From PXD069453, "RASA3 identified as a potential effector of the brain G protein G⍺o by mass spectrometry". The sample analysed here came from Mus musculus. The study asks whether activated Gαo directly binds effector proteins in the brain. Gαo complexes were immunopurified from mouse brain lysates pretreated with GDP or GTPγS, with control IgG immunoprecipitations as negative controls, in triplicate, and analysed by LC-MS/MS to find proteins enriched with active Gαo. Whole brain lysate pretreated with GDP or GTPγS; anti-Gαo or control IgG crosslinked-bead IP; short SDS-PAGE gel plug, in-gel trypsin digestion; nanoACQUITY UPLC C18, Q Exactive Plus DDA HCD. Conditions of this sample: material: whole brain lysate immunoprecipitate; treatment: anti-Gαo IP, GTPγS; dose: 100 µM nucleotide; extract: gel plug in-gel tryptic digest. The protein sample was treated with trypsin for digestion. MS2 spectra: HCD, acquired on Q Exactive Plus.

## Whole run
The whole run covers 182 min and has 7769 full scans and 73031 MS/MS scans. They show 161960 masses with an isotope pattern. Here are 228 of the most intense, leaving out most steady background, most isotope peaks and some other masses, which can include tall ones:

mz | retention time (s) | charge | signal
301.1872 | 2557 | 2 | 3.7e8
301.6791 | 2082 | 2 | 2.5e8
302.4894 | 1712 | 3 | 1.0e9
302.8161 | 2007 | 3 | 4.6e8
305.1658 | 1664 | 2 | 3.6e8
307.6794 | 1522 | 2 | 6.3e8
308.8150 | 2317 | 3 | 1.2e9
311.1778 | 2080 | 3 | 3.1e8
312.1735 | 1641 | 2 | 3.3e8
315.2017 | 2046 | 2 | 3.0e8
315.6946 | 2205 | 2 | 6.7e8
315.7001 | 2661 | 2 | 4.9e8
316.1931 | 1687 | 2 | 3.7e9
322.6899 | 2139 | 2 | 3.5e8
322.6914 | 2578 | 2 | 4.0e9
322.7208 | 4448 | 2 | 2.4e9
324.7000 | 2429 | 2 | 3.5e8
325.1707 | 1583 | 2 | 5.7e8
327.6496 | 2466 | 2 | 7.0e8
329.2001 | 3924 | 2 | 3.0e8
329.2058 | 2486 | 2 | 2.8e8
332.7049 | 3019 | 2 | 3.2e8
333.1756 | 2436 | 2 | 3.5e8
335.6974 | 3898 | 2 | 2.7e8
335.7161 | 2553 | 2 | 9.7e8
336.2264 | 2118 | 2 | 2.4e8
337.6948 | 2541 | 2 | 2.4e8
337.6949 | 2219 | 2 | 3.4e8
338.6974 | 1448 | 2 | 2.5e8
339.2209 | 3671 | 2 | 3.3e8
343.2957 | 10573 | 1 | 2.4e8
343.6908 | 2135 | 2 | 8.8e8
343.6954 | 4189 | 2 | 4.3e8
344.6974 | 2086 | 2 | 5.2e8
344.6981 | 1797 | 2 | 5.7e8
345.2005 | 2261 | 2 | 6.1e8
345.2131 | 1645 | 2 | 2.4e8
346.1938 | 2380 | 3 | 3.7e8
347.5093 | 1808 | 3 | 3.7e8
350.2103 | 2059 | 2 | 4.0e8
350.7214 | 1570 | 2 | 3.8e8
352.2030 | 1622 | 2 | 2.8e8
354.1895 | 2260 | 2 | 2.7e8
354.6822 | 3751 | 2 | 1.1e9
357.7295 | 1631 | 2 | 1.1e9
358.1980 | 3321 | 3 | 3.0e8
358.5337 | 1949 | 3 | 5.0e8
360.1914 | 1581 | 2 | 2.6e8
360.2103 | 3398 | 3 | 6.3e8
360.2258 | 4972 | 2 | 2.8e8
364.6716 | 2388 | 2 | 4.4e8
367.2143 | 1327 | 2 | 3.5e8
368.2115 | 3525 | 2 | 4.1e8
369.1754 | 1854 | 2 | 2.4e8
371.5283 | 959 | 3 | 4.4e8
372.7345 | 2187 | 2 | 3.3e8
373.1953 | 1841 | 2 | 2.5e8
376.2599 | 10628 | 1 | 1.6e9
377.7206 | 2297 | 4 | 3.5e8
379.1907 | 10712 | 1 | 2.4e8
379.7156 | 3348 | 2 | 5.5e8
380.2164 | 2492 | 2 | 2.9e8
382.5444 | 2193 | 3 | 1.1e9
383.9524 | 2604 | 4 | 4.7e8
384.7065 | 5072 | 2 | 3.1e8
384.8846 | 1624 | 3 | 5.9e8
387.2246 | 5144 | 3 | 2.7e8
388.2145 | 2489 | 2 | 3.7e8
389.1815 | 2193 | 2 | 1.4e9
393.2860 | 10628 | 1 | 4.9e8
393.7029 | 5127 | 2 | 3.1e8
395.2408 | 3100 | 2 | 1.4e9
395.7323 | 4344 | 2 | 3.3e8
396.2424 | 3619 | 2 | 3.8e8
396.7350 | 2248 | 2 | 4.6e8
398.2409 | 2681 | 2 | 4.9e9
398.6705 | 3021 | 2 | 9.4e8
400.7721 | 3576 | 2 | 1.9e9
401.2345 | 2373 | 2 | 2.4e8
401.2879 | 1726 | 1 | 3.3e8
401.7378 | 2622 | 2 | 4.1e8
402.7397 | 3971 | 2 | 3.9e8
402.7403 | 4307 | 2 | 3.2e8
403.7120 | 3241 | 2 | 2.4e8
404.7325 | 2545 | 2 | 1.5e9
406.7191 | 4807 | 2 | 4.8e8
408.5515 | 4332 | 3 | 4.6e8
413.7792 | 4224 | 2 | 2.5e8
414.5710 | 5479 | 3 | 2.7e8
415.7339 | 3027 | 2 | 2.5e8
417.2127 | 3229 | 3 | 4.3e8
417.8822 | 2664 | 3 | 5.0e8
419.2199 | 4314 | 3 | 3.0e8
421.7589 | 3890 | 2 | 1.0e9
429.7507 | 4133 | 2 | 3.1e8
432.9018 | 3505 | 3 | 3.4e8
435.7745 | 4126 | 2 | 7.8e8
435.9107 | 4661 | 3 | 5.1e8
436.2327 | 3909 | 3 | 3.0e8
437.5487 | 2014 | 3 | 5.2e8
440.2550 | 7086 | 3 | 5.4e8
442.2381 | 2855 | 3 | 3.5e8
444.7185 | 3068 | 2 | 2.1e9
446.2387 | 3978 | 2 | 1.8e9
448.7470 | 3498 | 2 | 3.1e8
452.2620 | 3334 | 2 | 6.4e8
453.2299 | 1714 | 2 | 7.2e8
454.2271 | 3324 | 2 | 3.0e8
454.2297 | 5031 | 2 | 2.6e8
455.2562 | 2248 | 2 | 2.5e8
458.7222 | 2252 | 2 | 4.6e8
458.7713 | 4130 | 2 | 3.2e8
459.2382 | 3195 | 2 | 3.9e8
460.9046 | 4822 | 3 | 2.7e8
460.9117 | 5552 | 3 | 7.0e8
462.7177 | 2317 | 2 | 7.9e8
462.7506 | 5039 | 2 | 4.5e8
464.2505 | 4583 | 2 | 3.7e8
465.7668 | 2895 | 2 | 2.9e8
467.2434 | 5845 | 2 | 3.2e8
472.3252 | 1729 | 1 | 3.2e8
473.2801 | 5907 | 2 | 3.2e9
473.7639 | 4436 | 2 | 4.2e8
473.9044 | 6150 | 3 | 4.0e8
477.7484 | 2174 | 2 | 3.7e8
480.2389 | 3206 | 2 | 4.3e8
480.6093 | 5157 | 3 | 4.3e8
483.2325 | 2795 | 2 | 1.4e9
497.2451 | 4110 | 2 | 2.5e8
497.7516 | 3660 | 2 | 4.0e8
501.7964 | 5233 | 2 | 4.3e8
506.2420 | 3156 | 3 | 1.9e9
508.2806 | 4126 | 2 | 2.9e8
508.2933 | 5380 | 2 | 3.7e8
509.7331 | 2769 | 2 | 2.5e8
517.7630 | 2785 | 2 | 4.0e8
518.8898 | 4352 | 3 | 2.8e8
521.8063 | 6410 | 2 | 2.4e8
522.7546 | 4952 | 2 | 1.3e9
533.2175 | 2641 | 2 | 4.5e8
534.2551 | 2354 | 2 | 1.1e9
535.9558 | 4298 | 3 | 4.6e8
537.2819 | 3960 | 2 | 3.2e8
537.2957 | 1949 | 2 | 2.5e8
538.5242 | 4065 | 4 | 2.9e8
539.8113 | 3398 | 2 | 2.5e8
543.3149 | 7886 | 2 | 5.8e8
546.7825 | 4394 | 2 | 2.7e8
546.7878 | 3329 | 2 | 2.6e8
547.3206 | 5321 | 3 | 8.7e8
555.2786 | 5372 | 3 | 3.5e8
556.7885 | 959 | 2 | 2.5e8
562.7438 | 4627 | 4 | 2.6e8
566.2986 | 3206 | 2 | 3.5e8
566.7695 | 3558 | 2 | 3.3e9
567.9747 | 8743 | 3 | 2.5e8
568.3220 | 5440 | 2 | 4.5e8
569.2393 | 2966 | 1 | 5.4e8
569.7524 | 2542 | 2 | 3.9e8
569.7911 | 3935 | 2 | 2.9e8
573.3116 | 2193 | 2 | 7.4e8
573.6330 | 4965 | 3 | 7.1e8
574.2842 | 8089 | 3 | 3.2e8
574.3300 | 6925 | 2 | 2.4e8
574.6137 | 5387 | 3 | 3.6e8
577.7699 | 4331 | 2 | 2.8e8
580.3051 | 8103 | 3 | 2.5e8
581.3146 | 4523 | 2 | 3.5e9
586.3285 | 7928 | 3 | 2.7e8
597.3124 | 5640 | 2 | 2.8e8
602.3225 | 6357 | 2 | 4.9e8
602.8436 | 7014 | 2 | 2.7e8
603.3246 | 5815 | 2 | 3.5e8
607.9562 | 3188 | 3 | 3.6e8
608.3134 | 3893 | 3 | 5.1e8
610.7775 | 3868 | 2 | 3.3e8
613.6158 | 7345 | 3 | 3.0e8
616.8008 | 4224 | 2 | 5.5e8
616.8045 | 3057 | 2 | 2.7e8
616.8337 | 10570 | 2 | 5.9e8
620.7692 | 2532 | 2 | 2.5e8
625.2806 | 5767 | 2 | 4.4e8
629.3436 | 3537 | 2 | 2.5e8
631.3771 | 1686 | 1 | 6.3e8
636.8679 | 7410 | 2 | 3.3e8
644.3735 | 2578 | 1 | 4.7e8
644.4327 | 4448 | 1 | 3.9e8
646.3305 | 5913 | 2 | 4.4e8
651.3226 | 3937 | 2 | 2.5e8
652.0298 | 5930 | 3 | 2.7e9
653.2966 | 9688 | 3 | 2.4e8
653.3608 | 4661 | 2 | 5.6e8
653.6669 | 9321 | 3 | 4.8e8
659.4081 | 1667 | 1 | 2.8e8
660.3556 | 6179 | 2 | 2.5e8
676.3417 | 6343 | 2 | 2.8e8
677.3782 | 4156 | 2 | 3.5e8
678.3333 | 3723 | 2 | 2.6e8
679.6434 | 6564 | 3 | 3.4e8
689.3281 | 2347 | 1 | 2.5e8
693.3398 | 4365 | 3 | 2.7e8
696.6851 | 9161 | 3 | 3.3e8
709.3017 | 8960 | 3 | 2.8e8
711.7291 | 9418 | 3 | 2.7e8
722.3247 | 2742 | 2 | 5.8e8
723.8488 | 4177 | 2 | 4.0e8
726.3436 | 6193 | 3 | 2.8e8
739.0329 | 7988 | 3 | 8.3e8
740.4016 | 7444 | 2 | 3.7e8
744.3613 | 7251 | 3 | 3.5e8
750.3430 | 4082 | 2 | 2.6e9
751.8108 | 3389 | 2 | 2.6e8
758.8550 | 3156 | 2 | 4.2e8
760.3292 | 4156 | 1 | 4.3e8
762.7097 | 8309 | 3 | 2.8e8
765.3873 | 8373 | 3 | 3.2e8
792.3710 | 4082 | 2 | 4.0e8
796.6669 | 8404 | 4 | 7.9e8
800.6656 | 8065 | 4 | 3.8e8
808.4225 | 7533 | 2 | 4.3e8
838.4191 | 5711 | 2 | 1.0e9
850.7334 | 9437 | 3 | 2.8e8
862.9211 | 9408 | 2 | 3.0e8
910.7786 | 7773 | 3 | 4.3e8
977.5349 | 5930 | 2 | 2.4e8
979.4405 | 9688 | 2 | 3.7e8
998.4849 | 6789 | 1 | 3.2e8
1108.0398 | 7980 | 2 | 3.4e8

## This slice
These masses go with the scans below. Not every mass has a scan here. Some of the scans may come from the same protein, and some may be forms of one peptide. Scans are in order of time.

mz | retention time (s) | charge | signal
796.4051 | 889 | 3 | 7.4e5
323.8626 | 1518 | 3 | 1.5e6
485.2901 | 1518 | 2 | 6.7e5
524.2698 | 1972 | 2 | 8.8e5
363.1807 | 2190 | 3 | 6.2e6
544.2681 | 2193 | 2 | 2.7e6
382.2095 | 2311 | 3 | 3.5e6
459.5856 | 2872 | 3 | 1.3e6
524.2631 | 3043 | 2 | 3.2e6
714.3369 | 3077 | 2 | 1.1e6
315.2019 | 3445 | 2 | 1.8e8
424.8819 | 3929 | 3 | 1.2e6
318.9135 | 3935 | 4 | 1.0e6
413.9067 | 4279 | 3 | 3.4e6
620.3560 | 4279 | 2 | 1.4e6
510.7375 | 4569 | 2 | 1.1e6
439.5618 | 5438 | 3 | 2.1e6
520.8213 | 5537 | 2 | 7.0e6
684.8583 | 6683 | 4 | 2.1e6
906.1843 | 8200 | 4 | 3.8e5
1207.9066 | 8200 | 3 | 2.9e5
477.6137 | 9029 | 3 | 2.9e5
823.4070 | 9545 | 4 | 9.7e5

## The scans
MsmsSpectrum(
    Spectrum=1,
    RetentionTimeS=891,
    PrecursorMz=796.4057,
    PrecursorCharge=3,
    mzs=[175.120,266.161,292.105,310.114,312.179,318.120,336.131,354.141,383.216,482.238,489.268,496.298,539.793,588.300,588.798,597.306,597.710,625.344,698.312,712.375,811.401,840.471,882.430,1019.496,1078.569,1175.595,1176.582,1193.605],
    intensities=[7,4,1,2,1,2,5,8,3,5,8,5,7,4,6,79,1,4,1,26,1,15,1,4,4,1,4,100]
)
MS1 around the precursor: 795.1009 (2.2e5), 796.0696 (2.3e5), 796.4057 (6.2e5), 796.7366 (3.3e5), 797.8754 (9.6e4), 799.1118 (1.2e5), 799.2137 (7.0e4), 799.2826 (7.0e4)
Ions assigned: no ion series assigned
Best hit: no peptide assigned

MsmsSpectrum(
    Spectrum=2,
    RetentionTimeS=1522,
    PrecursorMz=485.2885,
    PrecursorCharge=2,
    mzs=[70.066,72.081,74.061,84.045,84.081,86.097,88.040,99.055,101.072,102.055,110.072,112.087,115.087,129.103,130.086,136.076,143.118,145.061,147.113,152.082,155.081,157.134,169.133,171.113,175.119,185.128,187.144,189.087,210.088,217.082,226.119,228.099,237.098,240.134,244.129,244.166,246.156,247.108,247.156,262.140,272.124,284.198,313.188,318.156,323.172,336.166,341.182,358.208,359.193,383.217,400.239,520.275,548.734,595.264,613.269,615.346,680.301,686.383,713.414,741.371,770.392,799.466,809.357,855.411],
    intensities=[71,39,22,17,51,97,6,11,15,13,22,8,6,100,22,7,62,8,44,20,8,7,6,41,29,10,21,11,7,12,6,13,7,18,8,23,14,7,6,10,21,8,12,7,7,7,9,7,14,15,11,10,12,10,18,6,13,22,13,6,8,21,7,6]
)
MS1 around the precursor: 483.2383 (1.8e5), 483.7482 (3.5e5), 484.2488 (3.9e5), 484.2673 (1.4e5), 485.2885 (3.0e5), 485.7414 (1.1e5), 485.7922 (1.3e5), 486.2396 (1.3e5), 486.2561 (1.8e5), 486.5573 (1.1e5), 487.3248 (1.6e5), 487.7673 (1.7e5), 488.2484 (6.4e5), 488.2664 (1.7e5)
Ions assigned: 147.113 = y1+ +K, 262.140 = y2+ +D, 359.193 = y3+ +P, 615.346 = y5+ +QK, 686.383 = y6+ +A, 799.466 = y7+ +L, 400.239 = y7++, 171.113 = b2+ +AV, 284.198 = b3+ +L, 129.103 = y1-H2O+, 130.086 = y1-NH3+, 244.129 = y2-H2O+, 341.182 = y3-H2O+, 143.118 = a2+, 157.134 = LA-CO internal, 185.128 = LA internal, 313.188 = LAQ internal, 70.066 = imm(P), 72.081 = imm(V), 84.045 = imm(Q-NH3), 84.081 = imm(K-NH3), 86.097 = imm(L/I), 88.040 = imm(D), 101.072 = imm(Q)
Best hit: AVLAQKPDK
How sure: 99%
Alternatives: none in contention
Source protein: Protein piccolo (Pclo, Q9QYX7)

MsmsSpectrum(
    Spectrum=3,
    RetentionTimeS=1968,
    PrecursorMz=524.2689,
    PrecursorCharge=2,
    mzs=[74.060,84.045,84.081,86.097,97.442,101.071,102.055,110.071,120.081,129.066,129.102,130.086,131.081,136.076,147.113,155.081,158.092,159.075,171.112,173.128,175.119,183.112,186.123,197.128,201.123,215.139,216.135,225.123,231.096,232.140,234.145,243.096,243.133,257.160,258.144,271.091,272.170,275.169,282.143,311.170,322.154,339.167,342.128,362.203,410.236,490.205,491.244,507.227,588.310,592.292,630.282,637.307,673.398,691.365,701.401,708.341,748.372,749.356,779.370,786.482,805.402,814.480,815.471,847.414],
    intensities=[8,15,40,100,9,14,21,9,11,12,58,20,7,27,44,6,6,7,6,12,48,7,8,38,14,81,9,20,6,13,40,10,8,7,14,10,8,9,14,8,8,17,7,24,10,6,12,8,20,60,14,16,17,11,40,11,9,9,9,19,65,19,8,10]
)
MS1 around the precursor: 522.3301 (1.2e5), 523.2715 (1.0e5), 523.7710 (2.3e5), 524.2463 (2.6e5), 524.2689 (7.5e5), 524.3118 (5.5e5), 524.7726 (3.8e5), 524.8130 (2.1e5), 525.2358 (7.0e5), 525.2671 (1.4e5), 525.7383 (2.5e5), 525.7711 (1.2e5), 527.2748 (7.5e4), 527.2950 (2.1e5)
Ions assigned: 147.113 = y1+ +K, 275.169 = y2+ +Q, 362.203 = y3+ +S, 491.244 = y4+ +E, 592.292 = y5+ +T, 691.365 = y6+ +V, 805.402 = y8+ +GG, 243.133 = b2+ +EI, 129.102 = y1-H2O+, 130.086 = y1-NH3+, 257.160 = y2-H2O+, 258.144 = y2-NH3+, 225.123 = b2-H2O+, 282.143 = b3-H2O+, 339.167 = b4-H2O+, 102.055 = a1+, 215.139 = a2+, 171.112 = IG internal, 173.128 = VT-CO internal, 183.112 = VT-H2O internal, 201.123 = VT internal, 231.096 = TE internal, 74.060 = imm(T), 84.045 = imm(E-H2O), 84.081 = imm(K-NH3), 86.097 = imm(L/I), 101.071 = imm(Q)
Best hit: EIGGVTESQK
How sure: 99%
Alternatives: none in contention
Source protein: Protein piccolo (Pclo, Q9QYX7)

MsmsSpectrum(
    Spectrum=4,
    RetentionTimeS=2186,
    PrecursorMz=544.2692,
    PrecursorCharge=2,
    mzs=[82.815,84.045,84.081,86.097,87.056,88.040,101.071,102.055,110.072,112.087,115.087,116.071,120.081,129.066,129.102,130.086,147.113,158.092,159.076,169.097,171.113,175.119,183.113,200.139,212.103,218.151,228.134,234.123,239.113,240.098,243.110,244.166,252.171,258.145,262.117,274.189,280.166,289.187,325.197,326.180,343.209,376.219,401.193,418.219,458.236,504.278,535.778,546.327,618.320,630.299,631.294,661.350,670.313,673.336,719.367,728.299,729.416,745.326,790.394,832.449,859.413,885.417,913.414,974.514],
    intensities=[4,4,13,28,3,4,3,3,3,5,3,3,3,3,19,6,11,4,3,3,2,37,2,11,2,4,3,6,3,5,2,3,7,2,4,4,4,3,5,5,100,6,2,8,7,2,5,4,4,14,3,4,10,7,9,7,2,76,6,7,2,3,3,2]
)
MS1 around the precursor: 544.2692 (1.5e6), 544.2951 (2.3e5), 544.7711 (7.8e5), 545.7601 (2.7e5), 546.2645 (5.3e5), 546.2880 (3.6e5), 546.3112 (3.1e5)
Ions assigned: 175.119 = y1+ +R, 343.209 = y3+ +PA, 458.236 = y4+ +D, 670.313 = y6+ +PD, 262.117 = b2+ +NF, 418.219 = b3+ +R, 630.299 = b5+ +PD, 745.326 = b6+ +D, 913.414 = b8+ +PA, 158.092 = y1-NH3+, 325.197 = y3-H2O+, 326.180 = y3-NH3+, 401.193 = b3-NH3+, 728.299 = b6-NH3+, 87.056 = a1+, 234.123 = a2+, 885.417 = a8+, 169.097 = PA internal, 88.040 = imm(D), 112.087 = imm(R-NH3), 120.081 = imm(F)
Best hit: NFRPDDPAR
How sure: 99%
Alternatives: none in contention
Source protein: Dynamin-1 (Dnm1, P39053)

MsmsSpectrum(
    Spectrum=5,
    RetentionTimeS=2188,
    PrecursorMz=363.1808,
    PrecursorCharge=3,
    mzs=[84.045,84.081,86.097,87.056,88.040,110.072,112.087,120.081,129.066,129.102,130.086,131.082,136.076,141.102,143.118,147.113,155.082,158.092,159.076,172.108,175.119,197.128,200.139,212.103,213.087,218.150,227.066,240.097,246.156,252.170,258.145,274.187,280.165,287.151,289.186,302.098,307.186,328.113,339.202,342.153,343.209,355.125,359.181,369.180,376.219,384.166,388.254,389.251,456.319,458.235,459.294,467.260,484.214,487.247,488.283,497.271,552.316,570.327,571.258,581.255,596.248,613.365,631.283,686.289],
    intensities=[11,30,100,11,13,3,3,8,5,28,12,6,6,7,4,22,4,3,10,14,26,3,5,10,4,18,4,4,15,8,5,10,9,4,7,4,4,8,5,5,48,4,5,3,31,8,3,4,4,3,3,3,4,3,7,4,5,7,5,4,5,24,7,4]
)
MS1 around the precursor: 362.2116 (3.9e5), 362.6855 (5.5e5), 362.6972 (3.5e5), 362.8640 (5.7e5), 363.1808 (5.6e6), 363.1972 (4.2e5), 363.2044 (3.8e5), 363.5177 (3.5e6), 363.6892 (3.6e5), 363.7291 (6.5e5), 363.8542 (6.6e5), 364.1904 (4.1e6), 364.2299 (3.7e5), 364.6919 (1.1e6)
Same neutral mass as scan 4, in a different charge state and at about the same time. The peaks in common include scan 4's y1+, y3+ and y4+.
Ions assigned: 175.119 = y1+ +R, 246.156 = y2+ +A, 343.209 = y3+ +P, 172.108 = y3++, 458.235 = y4+ +D, 487.247 = y8++, 158.092 = y1-NH3+, 87.056 = a1+, 328.113 = PDD internal, 484.214 = RPDD internal, 88.040 = imm(D), 112.087 = imm(R-NH3), 120.081 = imm(F)
Best hit: NFRPDDPAR
How sure: 99%
Alternatives: none in contention
Source protein: Dynamin-1 (Dnm1, P39053)

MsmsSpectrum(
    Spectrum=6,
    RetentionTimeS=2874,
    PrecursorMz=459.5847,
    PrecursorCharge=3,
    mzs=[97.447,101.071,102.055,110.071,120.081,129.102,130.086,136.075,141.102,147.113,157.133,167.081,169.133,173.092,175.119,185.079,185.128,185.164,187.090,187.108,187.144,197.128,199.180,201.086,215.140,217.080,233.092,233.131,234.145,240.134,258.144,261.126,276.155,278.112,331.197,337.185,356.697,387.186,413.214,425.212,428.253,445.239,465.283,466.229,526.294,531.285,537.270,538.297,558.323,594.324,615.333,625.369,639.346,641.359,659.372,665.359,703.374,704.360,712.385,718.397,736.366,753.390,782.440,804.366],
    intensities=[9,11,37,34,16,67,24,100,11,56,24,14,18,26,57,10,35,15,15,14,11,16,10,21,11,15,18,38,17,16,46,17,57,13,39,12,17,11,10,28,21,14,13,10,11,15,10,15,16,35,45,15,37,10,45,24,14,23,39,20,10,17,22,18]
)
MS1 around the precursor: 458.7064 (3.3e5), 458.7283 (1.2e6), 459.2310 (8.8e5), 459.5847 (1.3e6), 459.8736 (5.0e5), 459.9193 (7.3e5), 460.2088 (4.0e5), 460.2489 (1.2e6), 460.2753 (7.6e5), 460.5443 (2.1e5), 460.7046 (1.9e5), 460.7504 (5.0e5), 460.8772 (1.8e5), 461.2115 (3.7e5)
Ions assigned: 147.113 = y1+ +K, 276.155 = y2+ +E, 615.333 = y5+ +PLE, 712.385 = y6+ +P, 356.697 = y6++, 465.283 = b5+, 594.324 = b6+ +E, 665.359 = b7+ +A, 129.102 = y1-H2O+, 130.086 = y1-NH3+, 258.144 = y2-H2O+, 387.186 = y3-H2O+, 240.134 = PAA internal, 337.185 = PPAA internal, 466.229 = PPAAE internal, 102.055 = imm(E)
Best hit: KPPAAEAPPLEEK
How sure: 99%
Alternatives: none in contention
Source protein: Protein piccolo (Pclo, Q9QYX7)
Probably mixed in: M[Oxidation]LTINPSK (2+, m/z 460.25): 234.145 = y2+, 261.126 = b2+, 331.197 = y3+, 445.239 = y4+, 558.323 = y5+, 659.372 = y6+

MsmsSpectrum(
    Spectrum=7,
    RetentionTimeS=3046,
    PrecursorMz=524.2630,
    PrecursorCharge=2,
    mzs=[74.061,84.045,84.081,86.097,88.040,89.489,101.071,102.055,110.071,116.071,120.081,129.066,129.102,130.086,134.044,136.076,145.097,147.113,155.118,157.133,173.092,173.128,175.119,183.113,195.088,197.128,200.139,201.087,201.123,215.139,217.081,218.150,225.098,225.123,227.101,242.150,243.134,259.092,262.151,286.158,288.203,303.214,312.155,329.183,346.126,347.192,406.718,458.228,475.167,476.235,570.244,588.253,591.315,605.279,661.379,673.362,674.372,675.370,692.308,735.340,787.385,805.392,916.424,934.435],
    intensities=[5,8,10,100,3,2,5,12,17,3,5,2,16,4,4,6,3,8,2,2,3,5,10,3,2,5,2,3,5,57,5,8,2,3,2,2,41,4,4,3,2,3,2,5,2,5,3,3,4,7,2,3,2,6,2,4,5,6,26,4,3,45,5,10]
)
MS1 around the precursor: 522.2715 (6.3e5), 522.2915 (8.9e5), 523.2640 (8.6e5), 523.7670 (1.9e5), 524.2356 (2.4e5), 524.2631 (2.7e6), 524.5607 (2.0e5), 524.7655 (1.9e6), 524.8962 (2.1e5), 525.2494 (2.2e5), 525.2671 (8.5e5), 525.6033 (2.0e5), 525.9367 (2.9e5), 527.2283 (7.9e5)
Ions assigned: 147.113 = y1+ +K, 218.150 = y2+ +A, 347.192 = y3+ +E, 476.235 = y4+ +E, 605.279 = y5+ +E, 934.435 = y8+ +TVE, 215.139 = b2+ +LT, 129.102 = y1-H2O+, 130.086 = y1-NH3+, 200.139 = y2-H2O+, 201.123 = y2-NH3+, 329.183 = y3-H2O+, 458.228 = y4-H2O+, 588.253 = y5-NH3+, 916.424 = y8-H2O+, 197.128 = b2-H2O+, 173.092 = EA-CO internal, 201.087 = EA internal, 259.092 = EE internal, 74.061 = imm(T), 84.045 = imm(E-H2O), 84.081 = imm(K-NH3), 86.097 = imm(L/I), 102.055 = imm(E)
Best hit: LTVEEEEAK
How sure: 99%
Alternatives: none in contention
Source protein: Sodium/calcium exchanger 3 (Slc8a3, S4R2P9)

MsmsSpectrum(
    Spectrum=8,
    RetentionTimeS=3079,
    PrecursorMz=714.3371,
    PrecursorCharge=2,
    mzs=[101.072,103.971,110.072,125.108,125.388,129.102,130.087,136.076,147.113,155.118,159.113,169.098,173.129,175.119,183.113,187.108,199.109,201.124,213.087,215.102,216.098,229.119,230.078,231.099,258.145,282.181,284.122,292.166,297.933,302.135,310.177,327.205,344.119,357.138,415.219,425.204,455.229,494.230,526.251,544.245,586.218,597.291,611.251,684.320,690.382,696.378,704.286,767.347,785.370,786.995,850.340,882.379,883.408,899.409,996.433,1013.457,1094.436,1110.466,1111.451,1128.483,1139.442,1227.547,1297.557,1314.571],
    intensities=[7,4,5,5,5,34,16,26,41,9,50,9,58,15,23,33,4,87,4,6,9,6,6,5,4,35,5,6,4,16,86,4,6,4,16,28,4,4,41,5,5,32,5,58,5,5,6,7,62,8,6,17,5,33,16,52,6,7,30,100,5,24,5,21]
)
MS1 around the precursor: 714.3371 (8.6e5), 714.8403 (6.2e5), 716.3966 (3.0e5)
Ions assigned: 147.113 = y1+ +K, 310.177 = y2+ +Y, 425.204 = y3+ +D, 526.251 = y4+ +T, 597.291 = y5+ +A, 684.320 = y6+ +S, 785.370 = y7+ +T, 899.409 = y8+ +N, 1013.457 = y9+ +N, 1128.483 = y10+ +D, 1227.547 = y11+ +V, 1314.571 = y12+ +S, 201.124 = b2+ +LS, 415.219 = b4+ +VD, 129.102 = y1-H2O+, 130.087 = y1-NH3+, 292.166 = y2-H2O+, 882.379 = y8-NH3+, 996.433 = y9-NH3+, 1110.466 = y10-H2O+, 1111.451 = y10-NH3+, 1297.557 = y12-NH3+, 183.113 = b2-H2O+, 282.181 = b3-H2O+, 173.129 = a2+, 159.113 = SV-CO internal, 169.098 = SV-H2O internal, 187.108 = SV internal, 215.102 = VD internal, 216.098 = NT internal, 230.078 = DN internal, 302.135 = SVD internal, 344.119 = DNN internal, 136.076 = imm(Y)
Best hit: LSVDNNTSATDYK
How sure: 99%
Alternatives: none in contention
Source protein: Supervillin (Svil, Q8K4L3)

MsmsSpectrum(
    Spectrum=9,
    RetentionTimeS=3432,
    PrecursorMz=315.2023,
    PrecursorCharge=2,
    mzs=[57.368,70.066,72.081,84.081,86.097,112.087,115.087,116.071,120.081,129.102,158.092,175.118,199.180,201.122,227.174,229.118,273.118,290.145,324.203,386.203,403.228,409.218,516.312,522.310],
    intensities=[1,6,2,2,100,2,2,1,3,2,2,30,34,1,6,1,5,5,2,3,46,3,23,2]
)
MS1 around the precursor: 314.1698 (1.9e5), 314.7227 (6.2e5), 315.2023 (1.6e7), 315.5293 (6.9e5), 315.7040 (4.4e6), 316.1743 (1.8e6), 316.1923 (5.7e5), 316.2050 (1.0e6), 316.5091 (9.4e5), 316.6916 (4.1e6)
Ions assigned: no ion series assigned
Best hit: none found

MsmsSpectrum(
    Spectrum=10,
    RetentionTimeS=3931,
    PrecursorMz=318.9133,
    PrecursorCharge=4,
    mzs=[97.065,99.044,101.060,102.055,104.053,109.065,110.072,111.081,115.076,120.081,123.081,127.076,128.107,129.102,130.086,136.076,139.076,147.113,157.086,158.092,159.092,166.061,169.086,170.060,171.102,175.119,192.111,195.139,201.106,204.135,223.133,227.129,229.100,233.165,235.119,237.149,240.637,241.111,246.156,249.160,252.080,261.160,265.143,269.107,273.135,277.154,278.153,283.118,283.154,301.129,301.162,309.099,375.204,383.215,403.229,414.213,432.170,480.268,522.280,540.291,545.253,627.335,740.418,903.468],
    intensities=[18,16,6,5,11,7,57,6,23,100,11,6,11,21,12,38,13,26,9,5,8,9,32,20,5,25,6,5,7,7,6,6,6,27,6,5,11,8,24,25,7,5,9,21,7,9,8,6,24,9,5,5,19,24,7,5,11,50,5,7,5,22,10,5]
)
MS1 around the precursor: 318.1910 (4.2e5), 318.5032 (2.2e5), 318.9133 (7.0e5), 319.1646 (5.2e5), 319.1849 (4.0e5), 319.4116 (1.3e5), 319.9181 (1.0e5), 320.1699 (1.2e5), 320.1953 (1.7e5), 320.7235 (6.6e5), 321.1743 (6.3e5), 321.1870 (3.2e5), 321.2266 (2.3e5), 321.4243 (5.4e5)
Ions assigned: 175.119 = y1+ +R, 246.156 = y2+ +A, 383.215 = y3+ +H, 192.111 = y3++, 480.268 = y4+ +P, 240.637 = y4++, 627.335 = y5+ +F, 740.418 = y6+ +I, 158.092 = y1-NH3+, 233.165 = IF-CO internal, 235.119 = PH internal, 241.111 = MH-CO internal, 249.160 = YI-CO internal, 261.160 = IF internal, 269.107 = MH internal, 273.135 = HY-CO internal, 277.154 = YI internal, 301.129 = HY internal, 414.213 = HYI internal, 432.170 = MHY internal, 545.253 = MHYI internal, 104.053 = imm(M), 110.072 = imm(H), 120.081 = imm(F), 136.076 = imm(Y)
Best hit: TMHYIFPHAR
How sure: 99%
Alternatives: none in contention
Source protein: Protein piccolo (Pclo, Q9QYX7)

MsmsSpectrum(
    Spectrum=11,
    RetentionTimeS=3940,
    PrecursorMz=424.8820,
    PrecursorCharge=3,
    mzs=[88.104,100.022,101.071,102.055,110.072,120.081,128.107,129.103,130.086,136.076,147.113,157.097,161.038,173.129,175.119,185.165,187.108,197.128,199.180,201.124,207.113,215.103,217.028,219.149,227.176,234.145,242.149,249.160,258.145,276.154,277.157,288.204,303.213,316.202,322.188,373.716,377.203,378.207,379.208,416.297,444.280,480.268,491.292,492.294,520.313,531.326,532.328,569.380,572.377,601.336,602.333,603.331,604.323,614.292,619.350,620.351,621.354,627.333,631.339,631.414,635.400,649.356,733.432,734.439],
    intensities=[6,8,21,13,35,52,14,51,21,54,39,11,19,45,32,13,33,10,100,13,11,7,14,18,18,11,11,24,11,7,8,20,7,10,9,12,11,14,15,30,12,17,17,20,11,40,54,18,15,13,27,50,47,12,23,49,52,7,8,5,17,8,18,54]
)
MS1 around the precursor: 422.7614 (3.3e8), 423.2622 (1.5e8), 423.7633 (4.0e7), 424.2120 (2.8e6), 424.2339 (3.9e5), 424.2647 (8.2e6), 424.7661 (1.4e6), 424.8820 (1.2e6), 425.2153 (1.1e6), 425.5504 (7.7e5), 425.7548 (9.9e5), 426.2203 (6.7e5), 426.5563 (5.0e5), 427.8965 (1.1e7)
The same neutral mass as scan 10, at another charge and at about the same time. Recurring here: scan 10's y1+, y4+ and y5+.
Ions assigned: 175.119 = y1+ +R, 480.268 = y4+ +PHA, 627.333 = y5+ +F, 110.072 = imm(H), 120.081 = imm(F), 136.076 = imm(Y)
Best hit: TMHYIFPHAR
How sure: 90%
Alternatives: none in contention
Source protein: Protein piccolo (Pclo, Q9QYX7)

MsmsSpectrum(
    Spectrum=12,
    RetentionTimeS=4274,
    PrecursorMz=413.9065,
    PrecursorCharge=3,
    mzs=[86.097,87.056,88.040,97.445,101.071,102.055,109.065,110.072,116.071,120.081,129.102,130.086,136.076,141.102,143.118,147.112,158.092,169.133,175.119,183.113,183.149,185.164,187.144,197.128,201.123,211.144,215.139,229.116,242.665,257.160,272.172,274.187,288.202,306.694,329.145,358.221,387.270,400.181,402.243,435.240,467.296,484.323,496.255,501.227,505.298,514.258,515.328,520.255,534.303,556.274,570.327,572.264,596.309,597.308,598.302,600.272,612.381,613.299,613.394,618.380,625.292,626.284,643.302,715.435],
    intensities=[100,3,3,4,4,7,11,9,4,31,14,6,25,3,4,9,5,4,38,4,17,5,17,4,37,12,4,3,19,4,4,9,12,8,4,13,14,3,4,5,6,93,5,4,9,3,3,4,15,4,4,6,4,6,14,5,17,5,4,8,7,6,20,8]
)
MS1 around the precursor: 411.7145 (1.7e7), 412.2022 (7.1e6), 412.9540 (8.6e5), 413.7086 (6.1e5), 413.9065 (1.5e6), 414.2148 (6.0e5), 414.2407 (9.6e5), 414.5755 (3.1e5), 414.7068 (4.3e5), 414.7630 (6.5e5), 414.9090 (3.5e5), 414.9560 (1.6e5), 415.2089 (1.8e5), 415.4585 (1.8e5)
Ions assigned: 175.119 = y1+ +R, 274.187 = y2+ +V, 387.270 = y3+ +L, 484.323 = y4+ +P, 242.665 = y4++, 501.227 = b4+, 572.264 = b5+ +A, 643.302 = b6+ +A, 158.092 = y1-NH3+, 257.160 = y2-NH3+, 467.296 = y4-NH3+, 625.292 = b6-H2O+, 88.040 = a1+, 183.149 = IP-CO internal, 211.144 = IP internal, 329.145 = QEA internal, 400.181 = QEAA internal, 86.097 = imm(L/I), 101.071 = imm(Q), 102.055 = imm(E)
Best hit: DKQEAAIPLVR
How sure: 98%
Alternatives: none in contention
Source protein: Ras GTPase-activating protein 3 (Rasa3, Q60790)

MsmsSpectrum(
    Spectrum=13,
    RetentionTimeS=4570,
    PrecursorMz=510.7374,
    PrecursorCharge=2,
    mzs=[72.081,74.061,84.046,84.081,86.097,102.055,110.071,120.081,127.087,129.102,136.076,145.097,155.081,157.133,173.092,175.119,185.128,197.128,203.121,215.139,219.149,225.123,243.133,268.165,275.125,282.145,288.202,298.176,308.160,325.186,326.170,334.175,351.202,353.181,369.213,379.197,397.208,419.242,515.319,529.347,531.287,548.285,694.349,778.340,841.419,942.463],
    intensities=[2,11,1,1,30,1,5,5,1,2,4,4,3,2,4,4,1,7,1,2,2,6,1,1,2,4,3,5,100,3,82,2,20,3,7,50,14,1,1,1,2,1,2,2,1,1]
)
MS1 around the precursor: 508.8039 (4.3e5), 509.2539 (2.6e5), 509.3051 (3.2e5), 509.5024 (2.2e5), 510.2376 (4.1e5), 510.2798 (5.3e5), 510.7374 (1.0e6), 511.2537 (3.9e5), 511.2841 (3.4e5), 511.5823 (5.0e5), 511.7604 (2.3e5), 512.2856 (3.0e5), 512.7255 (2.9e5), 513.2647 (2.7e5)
Ions assigned: 175.119 = y1+ +R, 419.242 = y3+ +LM, 548.285 = y4+ +E, 778.340 = y6+ +DD, 243.133 = b2+ +EL, 225.123 = b2-H2O+, 102.055 = a1+, 215.139 = a2+, 84.046 = imm(E-H2O), 86.097 = imm(L/I)
Best hit: ELDDELMR
How sure: 90%
Alternatives: none in contention
Source protein: Ketimine reductase mu-crystallin (Crym, O54983)

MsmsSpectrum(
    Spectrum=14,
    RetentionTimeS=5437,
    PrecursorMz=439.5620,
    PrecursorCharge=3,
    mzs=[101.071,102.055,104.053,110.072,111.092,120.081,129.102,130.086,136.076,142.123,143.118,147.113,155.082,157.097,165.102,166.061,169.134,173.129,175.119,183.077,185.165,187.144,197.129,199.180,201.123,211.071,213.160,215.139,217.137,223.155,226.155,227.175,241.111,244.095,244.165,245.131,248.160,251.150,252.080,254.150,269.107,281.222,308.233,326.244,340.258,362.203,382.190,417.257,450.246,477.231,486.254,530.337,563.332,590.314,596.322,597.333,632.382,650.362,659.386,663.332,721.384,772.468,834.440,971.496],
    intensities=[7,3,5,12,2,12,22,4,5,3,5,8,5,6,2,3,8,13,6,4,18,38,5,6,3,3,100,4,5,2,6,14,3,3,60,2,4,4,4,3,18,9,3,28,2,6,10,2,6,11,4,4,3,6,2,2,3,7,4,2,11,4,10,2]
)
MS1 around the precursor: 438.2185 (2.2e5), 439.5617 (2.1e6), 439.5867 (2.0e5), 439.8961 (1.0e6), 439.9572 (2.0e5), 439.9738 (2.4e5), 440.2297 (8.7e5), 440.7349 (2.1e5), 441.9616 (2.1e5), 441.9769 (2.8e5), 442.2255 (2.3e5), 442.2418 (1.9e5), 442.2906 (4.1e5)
Ions assigned: 147.113 = y1+ +K, 248.160 = y2+ +T, 362.203 = y3+ +N, 477.231 = y4+ +N[Deamidated], 590.314 = y5+ +I, 834.440 = y7+ +LM, 971.496 = y8+ +H, 486.254 = y8++, 215.139 = b2+ +TI, 596.322 = b5+ +MHL, 129.102 = y1-H2O+, 130.086 = y1-NH3+, 197.129 = b2-H2O+, 187.144 = a2+, 382.190 = IMH internal, 104.053 = imm(M), 110.072 = imm(H)
Best hit: TIMHLMIN[Deamidated]NTK
How sure: 95%
Alternatives: none in contention
Source protein: Dynamin-1 (Dnm1, P39053) (or a close relative)

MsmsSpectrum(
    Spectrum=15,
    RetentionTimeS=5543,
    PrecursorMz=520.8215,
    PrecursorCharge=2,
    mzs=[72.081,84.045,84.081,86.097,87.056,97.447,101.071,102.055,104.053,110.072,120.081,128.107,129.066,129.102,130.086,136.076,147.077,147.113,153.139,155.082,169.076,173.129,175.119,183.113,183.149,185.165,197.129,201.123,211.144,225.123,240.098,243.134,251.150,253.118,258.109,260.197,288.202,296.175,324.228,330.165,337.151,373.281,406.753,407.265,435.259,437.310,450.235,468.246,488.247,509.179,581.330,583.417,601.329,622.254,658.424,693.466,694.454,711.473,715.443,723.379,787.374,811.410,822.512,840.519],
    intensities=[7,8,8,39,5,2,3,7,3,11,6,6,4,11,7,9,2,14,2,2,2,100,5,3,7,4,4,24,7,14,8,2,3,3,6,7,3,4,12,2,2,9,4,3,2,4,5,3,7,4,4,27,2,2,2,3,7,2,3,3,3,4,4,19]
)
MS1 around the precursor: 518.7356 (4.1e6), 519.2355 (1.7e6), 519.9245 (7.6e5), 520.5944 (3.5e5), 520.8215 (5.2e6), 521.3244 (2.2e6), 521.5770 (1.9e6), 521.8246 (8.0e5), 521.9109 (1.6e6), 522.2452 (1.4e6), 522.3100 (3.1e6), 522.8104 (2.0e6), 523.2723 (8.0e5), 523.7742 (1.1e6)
Ions assigned: 147.113 = y1+ +K, 260.197 = y2+ +L, 373.281 = y3+ +L, 583.417 = y5+ +PI, 711.473 = y6+ +Q, 840.519 = y7+ +E, 201.123 = b2+ +SI, 330.165 = b3+ +E, 129.102 = y1-H2O+, 130.086 = y1-NH3+, 694.454 = y6-NH3+, 822.512 = y7-H2O+, 183.113 = b2-H2O+, 173.129 = a2+, 183.149 = PI-CO internal, 211.144 = PI internal, 225.123 = IE-H2O internal, 240.098 = EQ-H2O internal, 243.134 = IE internal, 258.109 = EQ internal, 324.228 = PIL internal, 437.310 = PILL internal, 468.246 = IEQP internal, 84.045 = imm(E-H2O), 84.081 = imm(K-NH3), 86.097 = imm(L/I), 101.071 = imm(Q), 102.055 = imm(E)
Best hit: SIEQPILLK
How sure: 99%
Alternatives: none in contention
Source protein: Ras GTPase-activating protein 3 (Rasa3, Q60790)

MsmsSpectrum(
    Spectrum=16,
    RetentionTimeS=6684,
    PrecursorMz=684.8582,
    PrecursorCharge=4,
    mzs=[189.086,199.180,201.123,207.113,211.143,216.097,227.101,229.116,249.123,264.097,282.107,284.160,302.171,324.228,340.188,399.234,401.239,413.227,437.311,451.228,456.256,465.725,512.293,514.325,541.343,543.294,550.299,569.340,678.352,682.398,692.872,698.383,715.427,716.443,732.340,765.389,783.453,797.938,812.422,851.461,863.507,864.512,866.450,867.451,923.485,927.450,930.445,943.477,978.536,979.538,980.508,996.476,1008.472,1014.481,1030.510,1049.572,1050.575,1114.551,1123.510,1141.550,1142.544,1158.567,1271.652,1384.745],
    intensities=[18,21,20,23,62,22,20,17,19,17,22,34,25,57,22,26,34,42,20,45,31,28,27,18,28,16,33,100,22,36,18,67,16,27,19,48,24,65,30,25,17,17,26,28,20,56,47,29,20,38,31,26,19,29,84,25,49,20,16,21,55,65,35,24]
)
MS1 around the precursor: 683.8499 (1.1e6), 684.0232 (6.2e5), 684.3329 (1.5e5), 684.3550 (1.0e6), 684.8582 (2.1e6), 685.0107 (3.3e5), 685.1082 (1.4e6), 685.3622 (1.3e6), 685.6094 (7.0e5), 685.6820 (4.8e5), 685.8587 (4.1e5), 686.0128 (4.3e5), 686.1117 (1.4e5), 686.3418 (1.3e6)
Ions assigned: 413.227 = y3+ +THR, 512.293 = y4+ +V, 682.398 = y6+ +GL, 783.453 = y7+ +T, 943.477 = y8+ +C[Carbamidomethyl], 1030.510 = y9+ +S, 1158.567 = y10+ +Q, 1271.652 = y11+ +L, 1384.745 = y12+ +L, 692.872 = y12++, 797.938 = y14++ +PI, 399.234 = b3+ +RLE, 456.256 = b4+ +G, 569.340 = b5+ +I, 698.383 = b6+ +E, 812.422 = b7+ +N, 927.450 = b8+ +D, 1014.481 = b9+ +S, 1142.544 = b10+ +Q, 1141.550 = y10-NH3+, 996.476 = b9-H2O+, 541.343 = a5+, 1114.551 = a10+, 201.123 = VT internal, 211.143 = PI internal, 216.097 = SQ internal, 324.228 = PIL internal, 437.311 = PILL internal
Best hit: RLEGIENDSQPILLQSC[Carbamidomethyl]TGLVTHR
How sure: 99%
Alternatives: none in contention
Source protein: Supervillin (Svil, Q8K4L3)

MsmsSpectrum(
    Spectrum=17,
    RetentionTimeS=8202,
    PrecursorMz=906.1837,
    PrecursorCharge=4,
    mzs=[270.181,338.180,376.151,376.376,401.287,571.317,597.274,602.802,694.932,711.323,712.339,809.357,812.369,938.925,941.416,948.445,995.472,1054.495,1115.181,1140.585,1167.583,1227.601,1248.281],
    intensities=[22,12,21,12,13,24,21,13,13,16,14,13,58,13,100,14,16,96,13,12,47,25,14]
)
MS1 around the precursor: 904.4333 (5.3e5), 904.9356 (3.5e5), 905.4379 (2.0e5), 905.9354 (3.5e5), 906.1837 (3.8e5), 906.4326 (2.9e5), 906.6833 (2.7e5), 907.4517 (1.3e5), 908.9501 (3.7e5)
Ions assigned: 338.180 = y2+ +YR, 597.274 = y4+ +C[Carbamidomethyl]V, 711.323 = y5+ +N, 812.369 = y6+ +T, 941.416 = y7+ +E, 1054.495 = y8+ +I, 1167.583 = y9+ +I, 938.925 = b18++, 995.472 = b19++ +L
Best hit: LLGGQTSYQSAGDPKEDELYETAIIETNC[Carbamidomethyl]VYR picked at isotope +1
How sure: 90%
Alternatives: none in contention
Source protein: Supervillin (Svil, Q8K4L3)

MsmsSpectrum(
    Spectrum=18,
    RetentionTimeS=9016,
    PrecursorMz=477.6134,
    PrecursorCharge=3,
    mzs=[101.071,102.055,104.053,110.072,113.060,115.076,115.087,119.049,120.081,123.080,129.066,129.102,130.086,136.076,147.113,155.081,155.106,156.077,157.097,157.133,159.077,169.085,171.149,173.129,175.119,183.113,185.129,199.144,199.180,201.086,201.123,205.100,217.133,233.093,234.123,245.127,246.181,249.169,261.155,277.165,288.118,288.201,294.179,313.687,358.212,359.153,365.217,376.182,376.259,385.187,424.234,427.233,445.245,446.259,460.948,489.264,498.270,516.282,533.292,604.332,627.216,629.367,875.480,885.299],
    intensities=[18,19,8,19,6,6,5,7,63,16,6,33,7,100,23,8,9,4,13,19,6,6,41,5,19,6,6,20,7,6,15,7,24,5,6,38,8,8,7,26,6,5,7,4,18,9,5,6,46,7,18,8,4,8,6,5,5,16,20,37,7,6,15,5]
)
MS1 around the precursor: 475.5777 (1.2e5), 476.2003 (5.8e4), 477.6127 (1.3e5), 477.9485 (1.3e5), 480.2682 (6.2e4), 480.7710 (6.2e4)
Ions assigned: 147.113 = y1+ +K, 246.181 = y2+ +V, 446.259 = y4+ +AE, 533.292 = y5+ +S, 604.332 = y6+ +A, 875.480 = y9+ +SAI, 199.144 = b2+ +VV, 129.102 = y1-H2O+, 130.086 = y1-NH3+, 171.149 = a2+, 288.118 = SAE internal, 358.212 = PFI internal, 359.153 = ASAE internal, 445.245 = PFIS internal, 516.282 = PFISA internal, 629.367 = PFISAI internal, 102.055 = imm(E), 120.081 = imm(F)
Best hit: VVPFISAIASAEVK
How sure: 98%
Alternatives: none in contention
Source protein: Ras GTPase-activating protein 3 (Rasa3, Q60790)

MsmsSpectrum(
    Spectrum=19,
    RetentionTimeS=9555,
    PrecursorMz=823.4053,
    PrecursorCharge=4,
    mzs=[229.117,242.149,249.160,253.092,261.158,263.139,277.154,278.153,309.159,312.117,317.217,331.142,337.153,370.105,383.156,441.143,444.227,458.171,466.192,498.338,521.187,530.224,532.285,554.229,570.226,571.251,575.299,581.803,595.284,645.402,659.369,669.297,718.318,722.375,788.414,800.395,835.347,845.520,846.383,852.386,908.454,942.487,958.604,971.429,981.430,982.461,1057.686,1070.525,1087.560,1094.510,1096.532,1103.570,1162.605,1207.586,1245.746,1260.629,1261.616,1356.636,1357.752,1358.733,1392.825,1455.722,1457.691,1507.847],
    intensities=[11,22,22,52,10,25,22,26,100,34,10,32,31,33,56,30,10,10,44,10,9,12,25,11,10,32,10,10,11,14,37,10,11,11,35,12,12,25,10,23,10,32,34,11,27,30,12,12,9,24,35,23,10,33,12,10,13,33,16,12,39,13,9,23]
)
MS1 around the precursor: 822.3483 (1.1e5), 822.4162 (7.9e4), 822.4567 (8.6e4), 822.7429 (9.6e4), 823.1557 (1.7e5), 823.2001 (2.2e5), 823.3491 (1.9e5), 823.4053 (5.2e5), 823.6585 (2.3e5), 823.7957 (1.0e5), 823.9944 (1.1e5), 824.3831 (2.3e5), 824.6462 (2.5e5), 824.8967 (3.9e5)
Ions assigned: no ion series assigned
Best hit: unidentified

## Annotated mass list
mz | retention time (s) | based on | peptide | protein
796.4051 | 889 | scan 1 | unassigned | -
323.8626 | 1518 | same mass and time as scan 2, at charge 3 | AVLAQKPDK | Pclo
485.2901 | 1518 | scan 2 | AVLAQKPDK | Pclo
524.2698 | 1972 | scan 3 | EIGGVTESQK | Pclo
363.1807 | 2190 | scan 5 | NFRPDDPAR | Dnm1
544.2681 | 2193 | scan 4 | NFRPDDPAR | Dnm1
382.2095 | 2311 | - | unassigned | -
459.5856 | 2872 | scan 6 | KPPAAEAPPLEEK | Pclo
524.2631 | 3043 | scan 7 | LTVEEEEAK | Slc8a3
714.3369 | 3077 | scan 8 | LSVDNNTSATDYK | Svil
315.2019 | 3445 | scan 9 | unassigned | -
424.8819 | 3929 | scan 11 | TMHYIFPHAR | Pclo
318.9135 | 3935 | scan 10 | TMHYIFPHAR | Pclo
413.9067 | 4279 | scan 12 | DKQEAAIPLVR | Rasa3
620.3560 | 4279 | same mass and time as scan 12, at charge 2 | DKQEAAIPLVR | Rasa3
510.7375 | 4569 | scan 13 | ELDDELMR | Crym
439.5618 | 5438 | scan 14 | TIMHLMIN[Deamidated]NTK | Dnm1 (or a close relative)
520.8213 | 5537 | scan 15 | SIEQPILLK | Rasa3
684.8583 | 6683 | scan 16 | RLEGIENDSQPILLQSC[Carbamidomethyl]TGLVTHR | Svil
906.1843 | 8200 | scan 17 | LLGGQTSYQSAGDPKEDELYETAIIETNC[Carbamidomethyl]VYR picked at isotope +1 | Svil
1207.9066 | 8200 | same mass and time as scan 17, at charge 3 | LLGGQTSYQSAGDPKEDELYETAIIETNC[Carbamidomethyl]VYR picked at isotope +1 | Svil
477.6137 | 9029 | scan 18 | VVPFISAIASAEVK | Rasa3
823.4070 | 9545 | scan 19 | unassigned | -

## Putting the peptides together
- Scans 2, 3, 6, 10 and 11: 4 peptides of Protein piccolo (Pclo, Q9QYX7). These scans cover residues 981-989, 1163-1175, 1519-1528 and 4415-4424 of its 5068 residues.
- Scans 4, 5 and 14: 2 peptides of Dynamin-1 (Dnm1, P39053). These scans cover residues 316-324 and 684-694 of its 867 residues. 1 of the peptides could also come from a close relative.
- Scans 8, 16 and 17: 3 peptides of Supervillin (Svil, Q8K4L3). These scans cover residues 10-33, 856-868 and 1492-1523 of its 2170 residues.
- Scans 12, 15 and 18: 3 peptides of Ras GTPase-activating protein 3 (Rasa3, Q60790). These scans cover residues 330-340, 348-361 and 571-579 of its 834 residues.